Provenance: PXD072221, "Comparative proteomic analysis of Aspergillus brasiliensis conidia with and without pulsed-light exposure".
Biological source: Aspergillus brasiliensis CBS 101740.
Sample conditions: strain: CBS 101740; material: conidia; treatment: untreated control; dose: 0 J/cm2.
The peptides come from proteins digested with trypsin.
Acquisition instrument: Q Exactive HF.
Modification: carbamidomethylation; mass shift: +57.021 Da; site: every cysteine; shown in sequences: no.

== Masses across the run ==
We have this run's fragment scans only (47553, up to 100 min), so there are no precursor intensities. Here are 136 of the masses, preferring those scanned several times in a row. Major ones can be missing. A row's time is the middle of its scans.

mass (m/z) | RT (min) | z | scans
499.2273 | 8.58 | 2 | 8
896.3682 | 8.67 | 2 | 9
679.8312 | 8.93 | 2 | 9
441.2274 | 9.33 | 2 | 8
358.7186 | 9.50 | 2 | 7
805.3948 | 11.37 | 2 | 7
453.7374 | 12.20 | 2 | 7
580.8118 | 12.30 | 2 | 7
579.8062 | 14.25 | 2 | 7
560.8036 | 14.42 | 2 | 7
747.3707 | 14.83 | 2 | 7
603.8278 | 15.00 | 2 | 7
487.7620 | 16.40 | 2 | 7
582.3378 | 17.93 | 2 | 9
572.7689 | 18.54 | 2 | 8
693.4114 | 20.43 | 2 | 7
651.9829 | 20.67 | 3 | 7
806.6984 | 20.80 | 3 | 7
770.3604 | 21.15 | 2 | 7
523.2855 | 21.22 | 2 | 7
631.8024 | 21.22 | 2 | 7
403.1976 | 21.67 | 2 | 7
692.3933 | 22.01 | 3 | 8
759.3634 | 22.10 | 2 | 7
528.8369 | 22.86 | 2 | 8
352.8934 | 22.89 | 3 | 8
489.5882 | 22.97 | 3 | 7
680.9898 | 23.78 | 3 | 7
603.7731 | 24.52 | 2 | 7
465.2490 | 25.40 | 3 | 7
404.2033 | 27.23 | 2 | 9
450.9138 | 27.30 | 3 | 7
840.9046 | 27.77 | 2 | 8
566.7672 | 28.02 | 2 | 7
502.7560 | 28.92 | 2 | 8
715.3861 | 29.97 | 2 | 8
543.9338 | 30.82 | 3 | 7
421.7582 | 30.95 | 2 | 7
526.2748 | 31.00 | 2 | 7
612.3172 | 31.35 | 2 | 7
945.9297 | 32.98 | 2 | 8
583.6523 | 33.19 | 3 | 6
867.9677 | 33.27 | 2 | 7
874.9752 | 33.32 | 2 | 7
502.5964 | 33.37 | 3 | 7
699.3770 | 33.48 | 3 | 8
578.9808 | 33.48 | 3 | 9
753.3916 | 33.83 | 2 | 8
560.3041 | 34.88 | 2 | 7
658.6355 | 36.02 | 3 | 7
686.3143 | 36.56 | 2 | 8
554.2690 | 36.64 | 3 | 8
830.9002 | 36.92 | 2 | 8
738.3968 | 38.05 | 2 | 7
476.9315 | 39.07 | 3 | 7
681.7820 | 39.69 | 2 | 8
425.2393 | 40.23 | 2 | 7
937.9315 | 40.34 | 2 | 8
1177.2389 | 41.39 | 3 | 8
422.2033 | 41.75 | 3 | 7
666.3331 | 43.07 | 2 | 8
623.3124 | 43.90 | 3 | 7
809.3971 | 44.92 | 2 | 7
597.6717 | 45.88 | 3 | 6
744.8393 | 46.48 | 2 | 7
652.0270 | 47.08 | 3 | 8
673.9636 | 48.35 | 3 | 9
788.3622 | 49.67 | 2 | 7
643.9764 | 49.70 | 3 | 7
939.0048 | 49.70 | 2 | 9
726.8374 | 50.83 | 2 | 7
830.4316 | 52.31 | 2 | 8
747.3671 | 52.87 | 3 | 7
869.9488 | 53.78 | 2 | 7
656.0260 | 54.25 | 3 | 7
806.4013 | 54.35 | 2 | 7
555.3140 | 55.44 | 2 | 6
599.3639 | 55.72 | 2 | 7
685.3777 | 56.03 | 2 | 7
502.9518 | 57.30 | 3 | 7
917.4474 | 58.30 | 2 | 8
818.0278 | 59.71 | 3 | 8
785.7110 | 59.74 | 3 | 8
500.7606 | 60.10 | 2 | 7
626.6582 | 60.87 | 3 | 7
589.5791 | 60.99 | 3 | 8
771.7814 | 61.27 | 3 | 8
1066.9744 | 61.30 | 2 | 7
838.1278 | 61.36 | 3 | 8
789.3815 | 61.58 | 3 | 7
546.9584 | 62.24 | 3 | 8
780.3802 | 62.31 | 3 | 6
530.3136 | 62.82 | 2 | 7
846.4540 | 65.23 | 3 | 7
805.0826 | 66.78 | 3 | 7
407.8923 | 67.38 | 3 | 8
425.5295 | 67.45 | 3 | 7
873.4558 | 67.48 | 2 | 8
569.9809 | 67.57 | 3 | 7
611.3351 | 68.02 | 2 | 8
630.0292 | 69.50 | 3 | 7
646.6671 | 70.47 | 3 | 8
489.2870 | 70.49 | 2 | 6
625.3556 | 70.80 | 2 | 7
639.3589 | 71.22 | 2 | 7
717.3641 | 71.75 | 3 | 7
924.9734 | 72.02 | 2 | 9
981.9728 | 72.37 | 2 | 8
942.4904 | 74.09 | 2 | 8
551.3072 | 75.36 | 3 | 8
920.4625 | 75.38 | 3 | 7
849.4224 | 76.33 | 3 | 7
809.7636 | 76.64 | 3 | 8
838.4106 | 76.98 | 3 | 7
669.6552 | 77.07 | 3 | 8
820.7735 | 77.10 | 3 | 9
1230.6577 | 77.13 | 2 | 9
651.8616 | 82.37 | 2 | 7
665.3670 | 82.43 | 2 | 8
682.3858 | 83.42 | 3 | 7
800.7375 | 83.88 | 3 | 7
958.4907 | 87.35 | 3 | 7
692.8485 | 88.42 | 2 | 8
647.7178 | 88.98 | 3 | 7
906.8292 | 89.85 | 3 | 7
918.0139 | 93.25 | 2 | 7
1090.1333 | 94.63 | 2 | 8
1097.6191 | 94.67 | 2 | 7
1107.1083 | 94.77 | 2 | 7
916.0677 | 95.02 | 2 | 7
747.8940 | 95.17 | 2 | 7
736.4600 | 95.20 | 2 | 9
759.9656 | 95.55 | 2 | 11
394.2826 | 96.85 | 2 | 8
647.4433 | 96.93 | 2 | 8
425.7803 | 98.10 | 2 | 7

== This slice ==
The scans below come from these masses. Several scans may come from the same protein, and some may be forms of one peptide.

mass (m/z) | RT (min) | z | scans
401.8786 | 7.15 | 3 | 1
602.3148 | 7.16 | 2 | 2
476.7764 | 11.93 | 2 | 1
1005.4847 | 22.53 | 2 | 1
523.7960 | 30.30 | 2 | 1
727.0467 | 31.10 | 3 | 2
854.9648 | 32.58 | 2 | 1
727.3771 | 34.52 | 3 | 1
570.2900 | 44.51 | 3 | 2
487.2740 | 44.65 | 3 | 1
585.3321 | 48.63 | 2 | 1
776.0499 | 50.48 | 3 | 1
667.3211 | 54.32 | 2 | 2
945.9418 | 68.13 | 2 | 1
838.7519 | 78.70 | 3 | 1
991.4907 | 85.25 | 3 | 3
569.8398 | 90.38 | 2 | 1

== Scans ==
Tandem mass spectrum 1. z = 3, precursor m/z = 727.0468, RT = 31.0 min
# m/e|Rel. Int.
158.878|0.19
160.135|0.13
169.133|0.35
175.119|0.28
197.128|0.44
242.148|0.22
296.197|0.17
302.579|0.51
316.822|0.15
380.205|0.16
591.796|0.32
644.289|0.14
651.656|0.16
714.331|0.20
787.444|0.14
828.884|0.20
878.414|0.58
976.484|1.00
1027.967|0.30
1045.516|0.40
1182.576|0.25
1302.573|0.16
Assignments: 175.119 -> y1, 787.444 -> y7, 1045.516 -> y9, 1182.576 -> y10, 591.796 -> y10++, 828.884 -> y14++, 878.414 -> y15++, 976.484 -> y17++, 169.133 -> VP-CO internal, 197.128 -> VP internal, 296.197 -> VPV internal
Shortlist:
1) KVPVVNSSWHEENGQTVIR | strong, 90%

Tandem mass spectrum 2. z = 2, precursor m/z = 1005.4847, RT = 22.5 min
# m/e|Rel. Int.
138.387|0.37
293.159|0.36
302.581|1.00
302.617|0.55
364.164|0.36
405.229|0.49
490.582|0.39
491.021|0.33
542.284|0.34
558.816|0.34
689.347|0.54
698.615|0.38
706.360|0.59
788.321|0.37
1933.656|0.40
Assignments: 364.164 -> y3, 706.360 -> y7, 405.229 -> b4, 542.284 -> b5, 689.347 -> b6
Shortlist:
1) APVHHFSGNNIELGTACGK via the M+1 peak | moderate, 75%
2) APVHHFSGN(deam)NIELGTACGK | very weak, 5%
3) APVHHFSGNN(deam)IELGTACGK | very weak, 5%

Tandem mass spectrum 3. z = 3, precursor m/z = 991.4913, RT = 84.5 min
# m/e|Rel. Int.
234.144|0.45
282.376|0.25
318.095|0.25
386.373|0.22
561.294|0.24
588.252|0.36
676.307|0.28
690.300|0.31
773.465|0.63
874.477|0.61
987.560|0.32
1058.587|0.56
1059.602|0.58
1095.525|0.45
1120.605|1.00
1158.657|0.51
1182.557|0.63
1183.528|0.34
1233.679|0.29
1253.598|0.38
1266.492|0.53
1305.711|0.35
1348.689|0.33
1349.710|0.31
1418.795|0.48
Assignments: no assignments
Shortlist: unknown

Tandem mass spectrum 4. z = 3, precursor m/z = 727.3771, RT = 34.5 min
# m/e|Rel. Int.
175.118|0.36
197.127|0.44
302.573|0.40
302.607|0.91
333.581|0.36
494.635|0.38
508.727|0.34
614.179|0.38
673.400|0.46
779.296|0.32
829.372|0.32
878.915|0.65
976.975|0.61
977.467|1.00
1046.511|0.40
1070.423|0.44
Relative to scan 1, the neutral mass is about 0.99 Da heavier. Shared peaks include scan 1's y1. Moved by the same mass, divided by the ion's charge: that scan's y9 to 1046.511, y14++ to 829.372, y15++ to 878.915, y17++ to 976.975.
Assignments: 175.118 -> y1, 673.400 -> y6, 1046.511 -> y9, 829.372 -> y14++, 878.915 -> y15++, 976.975 -> y17++
Shortlist:
1) KVPVVNSSWHEEN(deam)GQTVIR | strong, 85%
2) other | very weak, 15%

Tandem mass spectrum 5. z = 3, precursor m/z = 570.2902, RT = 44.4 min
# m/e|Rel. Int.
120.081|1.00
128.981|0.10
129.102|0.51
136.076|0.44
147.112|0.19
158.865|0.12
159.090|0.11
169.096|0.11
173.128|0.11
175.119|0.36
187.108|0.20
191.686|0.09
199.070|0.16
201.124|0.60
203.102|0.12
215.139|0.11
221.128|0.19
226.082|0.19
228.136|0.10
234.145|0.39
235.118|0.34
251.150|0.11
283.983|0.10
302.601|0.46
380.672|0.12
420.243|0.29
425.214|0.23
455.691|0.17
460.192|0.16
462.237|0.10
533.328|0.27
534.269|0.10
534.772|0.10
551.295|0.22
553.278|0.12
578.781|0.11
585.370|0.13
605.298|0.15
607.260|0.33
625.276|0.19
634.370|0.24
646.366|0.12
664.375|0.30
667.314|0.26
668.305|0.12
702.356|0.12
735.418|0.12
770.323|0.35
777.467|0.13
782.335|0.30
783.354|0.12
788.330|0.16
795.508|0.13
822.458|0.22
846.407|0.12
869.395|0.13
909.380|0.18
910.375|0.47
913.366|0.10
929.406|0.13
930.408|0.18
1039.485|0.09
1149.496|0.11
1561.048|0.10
Assignments: 147.112 -> y1, 234.145 -> y2, 420.243 -> y4, 533.328 -> y5, 634.370 -> y6, 735.418 -> y7, 822.458 -> y8, 625.276 -> b5, 788.330 -> b6, 129.102 -> y1-H2O, 226.082 -> b2-H2O, 460.192 -> b4-H2O, 607.260 -> b5-H2O, 770.323 -> b6-H2O, 869.395 -> b7-H2O, 120.081 -> imm(F), 136.076 -> imm(Y)
Shortlist:
1) ENPHFYVSTTLSVSK | very strong, 99%
Another precursor seems to contribute: QLHTAILFDNQSYR, charge 3, m/z 569.30; its peaks: 175.119 -> y1, 425.214 -> y3, 551.295 -> b5, 664.375 -> b6, 667.314 -> y5, 782.335 -> y6, 929.406 -> y7

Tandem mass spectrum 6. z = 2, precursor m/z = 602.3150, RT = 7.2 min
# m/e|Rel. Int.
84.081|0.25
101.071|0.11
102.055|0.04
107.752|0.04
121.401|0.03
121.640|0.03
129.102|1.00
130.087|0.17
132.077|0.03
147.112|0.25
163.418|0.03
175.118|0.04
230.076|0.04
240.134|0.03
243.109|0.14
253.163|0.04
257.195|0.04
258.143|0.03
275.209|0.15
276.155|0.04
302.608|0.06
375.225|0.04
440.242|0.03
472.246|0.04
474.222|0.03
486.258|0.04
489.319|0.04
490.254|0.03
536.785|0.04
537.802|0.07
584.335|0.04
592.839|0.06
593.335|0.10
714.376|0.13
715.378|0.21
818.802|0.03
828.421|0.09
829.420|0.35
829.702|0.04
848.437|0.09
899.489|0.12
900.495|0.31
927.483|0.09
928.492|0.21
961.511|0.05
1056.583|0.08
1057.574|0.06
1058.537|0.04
Assignments: 147.112 -> y1, 276.155 -> y2, 375.225 -> y3, 490.254 -> y4, 848.437 -> y7, 961.511 -> y8, 243.109 -> b3, 714.376 -> b7, 829.420 -> b8, 928.492 -> b9, 129.102 -> y1-H2O, 130.087 -> y1-NH3, 258.143 -> y2-H2O, 472.246 -> y4-H2O, 536.785 -> y9-NH3++, 474.222 -> TKED internal, 84.081 -> imm(K-NH3), 101.071 -> imm(Q), 102.055 -> imm(E)
Shortlist:
1) GGQITKEDVEK | very strong, 99%

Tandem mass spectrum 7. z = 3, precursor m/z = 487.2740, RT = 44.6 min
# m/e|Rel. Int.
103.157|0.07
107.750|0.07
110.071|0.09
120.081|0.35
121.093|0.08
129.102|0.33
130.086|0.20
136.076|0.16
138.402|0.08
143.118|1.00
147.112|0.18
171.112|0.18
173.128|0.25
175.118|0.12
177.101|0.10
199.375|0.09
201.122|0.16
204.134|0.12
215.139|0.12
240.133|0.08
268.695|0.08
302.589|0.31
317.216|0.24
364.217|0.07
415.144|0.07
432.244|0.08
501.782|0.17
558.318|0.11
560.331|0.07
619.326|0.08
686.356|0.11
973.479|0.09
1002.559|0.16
Assignments: 147.112 -> y1, 204.134 -> y2, 317.216 -> y3, 432.244 -> y4, 560.331 -> y5, 1002.559 -> y9, 501.782 -> y9++, 558.318 -> y10++, 171.112 -> b2, 129.102 -> y1-H2O, 130.086 -> y1-NH3, 240.133 -> b3-H2O, 143.118 -> a2, 173.128 -> LS-CO internal, 201.122 -> LS internal
Shortlist:
1) GLSSISNQIKDLGK | very strong, 99%

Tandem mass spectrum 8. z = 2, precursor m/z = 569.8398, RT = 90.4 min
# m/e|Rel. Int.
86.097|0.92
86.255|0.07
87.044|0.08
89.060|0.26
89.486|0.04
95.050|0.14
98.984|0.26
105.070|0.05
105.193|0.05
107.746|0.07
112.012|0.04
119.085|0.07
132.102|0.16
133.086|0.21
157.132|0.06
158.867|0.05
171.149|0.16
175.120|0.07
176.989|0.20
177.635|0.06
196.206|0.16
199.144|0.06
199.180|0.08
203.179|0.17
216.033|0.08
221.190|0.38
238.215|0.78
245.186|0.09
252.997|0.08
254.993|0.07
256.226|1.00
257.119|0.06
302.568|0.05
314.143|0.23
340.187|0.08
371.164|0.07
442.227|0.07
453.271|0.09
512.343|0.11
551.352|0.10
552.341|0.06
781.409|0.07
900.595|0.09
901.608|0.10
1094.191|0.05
Assignments: 132.102 -> y1, 245.186 -> y2, 199.144 -> b2, 442.227 -> b4, 781.409 -> b7, 171.149 -> a2, 340.187 -> PLE internal, 453.271 -> PLEL internal, 86.097 -> imm(L/I)
Shortlist:
1) VVENPLELLL | very strong, 99%

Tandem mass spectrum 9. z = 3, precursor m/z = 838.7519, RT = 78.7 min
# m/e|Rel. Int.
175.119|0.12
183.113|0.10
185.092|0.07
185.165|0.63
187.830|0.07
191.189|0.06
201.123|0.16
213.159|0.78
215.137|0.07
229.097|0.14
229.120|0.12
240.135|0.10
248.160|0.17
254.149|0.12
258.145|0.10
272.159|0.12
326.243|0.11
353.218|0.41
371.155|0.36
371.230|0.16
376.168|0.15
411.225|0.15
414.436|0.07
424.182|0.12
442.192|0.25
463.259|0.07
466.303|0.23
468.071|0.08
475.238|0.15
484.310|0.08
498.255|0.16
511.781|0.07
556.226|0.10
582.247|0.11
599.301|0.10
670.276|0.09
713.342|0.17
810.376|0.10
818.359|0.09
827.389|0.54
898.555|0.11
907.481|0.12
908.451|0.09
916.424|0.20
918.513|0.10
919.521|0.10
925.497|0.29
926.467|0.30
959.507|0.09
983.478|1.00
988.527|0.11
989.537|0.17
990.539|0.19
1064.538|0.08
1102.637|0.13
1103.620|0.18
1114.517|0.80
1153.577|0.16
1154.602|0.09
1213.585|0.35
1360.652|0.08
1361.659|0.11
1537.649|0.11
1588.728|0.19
Assignments: no assignments
Shortlist: no confident match

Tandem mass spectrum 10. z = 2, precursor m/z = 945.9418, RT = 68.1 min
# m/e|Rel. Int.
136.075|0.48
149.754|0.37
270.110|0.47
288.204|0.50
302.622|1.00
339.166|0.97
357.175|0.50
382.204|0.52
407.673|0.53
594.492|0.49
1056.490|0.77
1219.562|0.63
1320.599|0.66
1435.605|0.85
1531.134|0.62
Assignments: 1056.490 -> y8, 1219.562 -> y9, 1320.599 -> y10, 357.175 -> b3, 339.166 -> b3-H2O, 136.075 -> imm(Y)
Shortlist:
1) ELNVDTYYLEYDTPR | strong, 90%

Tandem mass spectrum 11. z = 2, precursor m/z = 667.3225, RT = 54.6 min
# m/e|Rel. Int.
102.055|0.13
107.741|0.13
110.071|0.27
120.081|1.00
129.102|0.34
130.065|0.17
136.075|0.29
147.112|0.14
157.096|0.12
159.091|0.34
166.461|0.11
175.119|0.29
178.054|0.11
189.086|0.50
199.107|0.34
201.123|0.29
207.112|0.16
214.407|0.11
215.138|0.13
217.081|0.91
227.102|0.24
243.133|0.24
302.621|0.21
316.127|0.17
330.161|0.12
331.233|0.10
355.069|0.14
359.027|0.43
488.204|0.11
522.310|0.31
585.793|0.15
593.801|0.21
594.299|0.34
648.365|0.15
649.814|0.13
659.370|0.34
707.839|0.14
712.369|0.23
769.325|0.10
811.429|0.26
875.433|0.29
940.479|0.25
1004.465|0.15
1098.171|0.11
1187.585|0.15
Assignments: 147.112 -> y1, 331.233 -> y3, 712.369 -> y6, 875.433 -> y7, 1004.465 -> y8, 217.081 -> b2, 330.161 -> b3, 129.102 -> y1-H2O, 201.123 -> y2-NH3, 811.429 -> y7-CH4SO, 940.479 -> y8-CH4SO, 189.086 -> a2, 102.055 -> imm(E), 136.075 -> imm(Y)
Shortlist:
1) SELEYYAM(ox)LAK | very strong, 99%

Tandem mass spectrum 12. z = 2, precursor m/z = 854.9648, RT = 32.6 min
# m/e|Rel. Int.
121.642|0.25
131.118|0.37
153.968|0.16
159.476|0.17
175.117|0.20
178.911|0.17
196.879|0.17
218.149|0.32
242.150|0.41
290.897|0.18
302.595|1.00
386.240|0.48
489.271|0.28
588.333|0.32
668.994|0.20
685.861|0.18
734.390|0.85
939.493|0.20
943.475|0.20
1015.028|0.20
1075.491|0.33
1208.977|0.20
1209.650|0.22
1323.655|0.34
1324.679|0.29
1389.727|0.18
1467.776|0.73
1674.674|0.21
Assignments: 218.149 -> y2, 386.240 -> y4, 685.861 -> y13++, 1467.776 -> y14, 734.390 -> y14++, 242.150 -> b2, 939.493 -> b8
Shortlist:
1) LQPSLDREPSISPAAK | strong, 90%

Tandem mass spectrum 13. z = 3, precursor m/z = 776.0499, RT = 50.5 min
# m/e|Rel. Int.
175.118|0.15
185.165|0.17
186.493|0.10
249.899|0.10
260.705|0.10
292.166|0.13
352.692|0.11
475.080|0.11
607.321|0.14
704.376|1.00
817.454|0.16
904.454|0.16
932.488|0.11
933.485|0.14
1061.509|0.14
Assignments: 175.118 -> y1, 607.321 -> y5, 704.376 -> y6, 352.692 -> y6++, 817.454 -> y7, 932.488 -> y8, 292.166 -> b2, 904.454 -> b10
Shortlist:
1) YKPSASAAAGPTYEDIPLTSMR | strong, 90%

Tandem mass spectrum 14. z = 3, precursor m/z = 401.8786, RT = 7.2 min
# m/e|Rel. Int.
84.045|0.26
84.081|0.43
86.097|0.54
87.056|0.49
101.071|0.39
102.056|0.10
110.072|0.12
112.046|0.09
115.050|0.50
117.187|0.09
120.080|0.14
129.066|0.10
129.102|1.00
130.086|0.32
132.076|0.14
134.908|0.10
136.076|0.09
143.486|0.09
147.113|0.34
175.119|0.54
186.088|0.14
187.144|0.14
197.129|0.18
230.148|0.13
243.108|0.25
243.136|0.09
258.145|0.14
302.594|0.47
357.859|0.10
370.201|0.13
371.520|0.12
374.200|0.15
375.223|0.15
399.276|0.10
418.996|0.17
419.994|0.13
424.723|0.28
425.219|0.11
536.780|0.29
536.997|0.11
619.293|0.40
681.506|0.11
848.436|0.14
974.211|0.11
Same neutral mass as scan 6, at another charge and at about the same time. Shared peaks include scan 6's b3, y1, y3 and y7.
Assignments: 147.113 -> y1, 375.223 -> y3, 619.293 -> y5, 374.200 -> y6++, 848.436 -> y7, 424.723 -> y7++, 115.050 -> b2, 243.108 -> b3, 129.102 -> y1-H2O, 130.086 -> y1-NH3, 258.145 -> y2-H2O, 536.780 -> y9-NH3++, 87.056 -> a2, 84.045 -> imm(E-H2O), 84.081 -> imm(K-NH3), 86.097 -> imm(L/I), 101.071 -> imm(Q), 102.056 -> imm(E)
Shortlist:
1) GGQITKEDVEK | very strong, 99%

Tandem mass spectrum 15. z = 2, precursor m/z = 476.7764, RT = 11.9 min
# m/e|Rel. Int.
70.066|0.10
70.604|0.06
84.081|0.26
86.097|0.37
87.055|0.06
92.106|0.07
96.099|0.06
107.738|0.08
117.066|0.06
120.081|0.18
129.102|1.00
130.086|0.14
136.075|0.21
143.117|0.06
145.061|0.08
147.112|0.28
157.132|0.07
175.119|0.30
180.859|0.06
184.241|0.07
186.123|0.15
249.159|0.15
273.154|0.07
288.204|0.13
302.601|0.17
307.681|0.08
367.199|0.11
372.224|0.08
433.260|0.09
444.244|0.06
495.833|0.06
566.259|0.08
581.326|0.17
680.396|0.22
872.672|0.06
Assignments: 147.112 -> y1, 367.199 -> y3, 581.326 -> y5, 680.396 -> y6, 433.260 -> y8++, 145.061 -> b2, 273.154 -> b3, 372.224 -> b4, 129.102 -> y1-H2O, 130.086 -> y1-NH3, 117.066 -> a2, 84.081 -> imm(K-NH3), 86.097 -> imm(L/I), 136.075 -> imm(Y)
Shortlist:
1) SGKVTLGYK | very strong, 99%

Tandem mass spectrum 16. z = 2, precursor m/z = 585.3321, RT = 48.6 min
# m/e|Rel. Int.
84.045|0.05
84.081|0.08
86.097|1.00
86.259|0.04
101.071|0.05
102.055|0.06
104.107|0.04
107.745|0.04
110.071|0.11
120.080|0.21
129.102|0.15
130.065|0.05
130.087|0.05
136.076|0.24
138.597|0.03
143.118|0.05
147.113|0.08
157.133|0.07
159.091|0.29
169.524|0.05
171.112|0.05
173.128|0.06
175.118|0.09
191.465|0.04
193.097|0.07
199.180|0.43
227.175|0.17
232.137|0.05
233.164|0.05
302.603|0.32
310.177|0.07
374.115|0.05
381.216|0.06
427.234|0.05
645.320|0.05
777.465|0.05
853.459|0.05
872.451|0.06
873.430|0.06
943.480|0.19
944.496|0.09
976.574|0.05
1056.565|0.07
Assignments: 147.113 -> y1, 310.177 -> y2, 381.216 -> y3, 645.320 -> y5, 872.451 -> y7, 943.480 -> y8, 1056.565 -> y9, 227.175 -> b2, 129.102 -> y1-H2O, 130.087 -> y1-NH3, 199.180 -> a2, 84.081 -> imm(K-NH3), 86.097 -> imm(L/I), 136.076 -> imm(Y)
Shortlist:
1) ILANLTYAYK | very strong, 99%

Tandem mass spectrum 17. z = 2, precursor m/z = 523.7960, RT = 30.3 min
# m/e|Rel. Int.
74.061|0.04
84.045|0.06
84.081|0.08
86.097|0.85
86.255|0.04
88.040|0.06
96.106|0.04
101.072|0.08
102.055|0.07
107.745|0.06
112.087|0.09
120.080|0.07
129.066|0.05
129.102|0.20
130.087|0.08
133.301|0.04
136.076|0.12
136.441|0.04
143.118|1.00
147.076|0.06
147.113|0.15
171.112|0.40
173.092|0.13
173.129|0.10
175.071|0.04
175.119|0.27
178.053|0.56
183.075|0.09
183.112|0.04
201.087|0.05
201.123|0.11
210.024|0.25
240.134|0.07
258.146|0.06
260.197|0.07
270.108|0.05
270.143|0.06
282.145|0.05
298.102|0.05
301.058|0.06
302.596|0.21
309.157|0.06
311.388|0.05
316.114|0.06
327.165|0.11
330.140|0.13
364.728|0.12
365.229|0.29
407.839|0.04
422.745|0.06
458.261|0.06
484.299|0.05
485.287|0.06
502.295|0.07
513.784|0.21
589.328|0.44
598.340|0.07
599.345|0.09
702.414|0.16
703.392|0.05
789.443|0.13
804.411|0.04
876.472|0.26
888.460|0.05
Relative to scan 7, this peptide measures about 413.22 Da lighter. Shared peaks include that scan's b2 and y1. Moved by the same mass: scan 7's y9 to 589.328 (y5 here).
Assignments: 147.113 -> y1, 260.197 -> y2, 502.295 -> y4, 589.328 -> y5, 702.414 -> y6, 789.443 -> y7, 876.472 -> y8, 171.112 -> b2, 258.146 -> b3, 458.261 -> b5, 129.102 -> y1-H2O, 130.087 -> y1-NH3, 240.134 -> b3-H2O, 327.165 -> b4-H2O, 143.118 -> a2, 147.076 -> SS-CO internal, 173.129 -> LS-CO internal, 175.071 -> SS internal, 183.112 -> LS-H2O internal, 201.123 -> LS internal, 330.140 -> SNQ internal, 84.045 -> imm(Q-NH3), 84.081 -> imm(K-NH3), 86.097 -> imm(L/I), 101.072 -> imm(Q)
Shortlist:
1) GLSSISNQIK | very strong, 99%

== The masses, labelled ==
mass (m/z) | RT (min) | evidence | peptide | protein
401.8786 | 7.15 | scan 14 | GGQITKEDVEK | Acetyltransferase component of pyruvate dehydrogenase complex (A0A1L9UKU3)
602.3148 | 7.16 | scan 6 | GGQITKEDVEK | Acetyltransferase component of pyruvate dehydrogenase complex (A0A1L9UKU3)
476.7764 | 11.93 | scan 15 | SGKVTLGYK | Ribosomal protein eL8/eL30/eS12/Gadd45 domain-containing protein (A0A1L9U6N6)
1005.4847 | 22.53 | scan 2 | APVHHFSGNNIELGTACGK via the M+1 peak (uncertain) | Ribosomal protein eL8/eL30/eS12/Gadd45 domain-containing protein (A0A1L9U6N6)
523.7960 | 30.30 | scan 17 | GLSSISNQIK | Acetyltransferase component of pyruvate dehydrogenase complex (A0A1L9UKU3)
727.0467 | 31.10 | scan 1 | KVPVVNSSWHEENGQTVIR | Acetyltransferase component of pyruvate dehydrogenase complex (A0A1L9UKU3)
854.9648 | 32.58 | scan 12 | LQPSLDREPSISPAAK | Acetyltransferase component of pyruvate dehydrogenase complex (A0A1L9UKU3)
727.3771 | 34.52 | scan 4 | KVPVVNSSWHEEN(deam)GQTVIR | Acetyltransferase component of pyruvate dehydrogenase complex (A0A1L9UKU3)
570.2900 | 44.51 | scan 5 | ENPHFYVSTTLSVSK | Acetyltransferase component of pyruvate dehydrogenase complex (A0A1L9UKU3)
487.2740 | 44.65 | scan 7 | GLSSISNQIKDLGK | Acetyltransferase component of pyruvate dehydrogenase complex (A0A1L9UKU3)
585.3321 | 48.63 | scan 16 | ILANLTYAYK | proteasome endopeptidase complex (A0A1L9V1B4)
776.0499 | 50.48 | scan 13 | YKPSASAAAGPTYEDIPLTSMR | Acetyltransferase component of pyruvate dehydrogenase complex (A0A1L9UKU3)
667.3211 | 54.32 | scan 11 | SELEYYAM(ox)LAK | Ribosomal protein eL8/eL30/eS12/Gadd45 domain-containing protein (A0A1L9U6N6)
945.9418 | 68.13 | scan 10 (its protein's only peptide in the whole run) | ELNVDTYYLEYDTPR | Cobalamin-independent methionine synthase MetE C-terminal/archaeal domain-containing protein (A0A1L9UWN5) (rests on one peptide)
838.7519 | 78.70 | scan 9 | unknown | -
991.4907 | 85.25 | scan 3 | unknown | -
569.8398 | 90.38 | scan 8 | VVENPLELLL | Acetyltransferase component of pyruvate dehydrogenase complex (A0A1L9UKU3)

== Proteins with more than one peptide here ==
- Scans 1, 4, 5, 6, 7, 8, 12, 13, 14 and 17: 8 peptides of Acetyltransferase component of pyruvate dehydrogenase complex (ASPBRDRAFT_42030, A0A1L9UKU3). These scans cover residues 192-207, 226-258, 271-285, 319-337, 366-379 and 474-483 of its 483 residues.
- Scans 2, 11 and 15: 3 peptides of Ribosomal protein eL8/eL30/eS12/Gadd45 domain-containing protein (ASPBRDRAFT_186548, A0A1L9U6N6). These scans cover residues 22-30 and 56-85 of its 106 residues.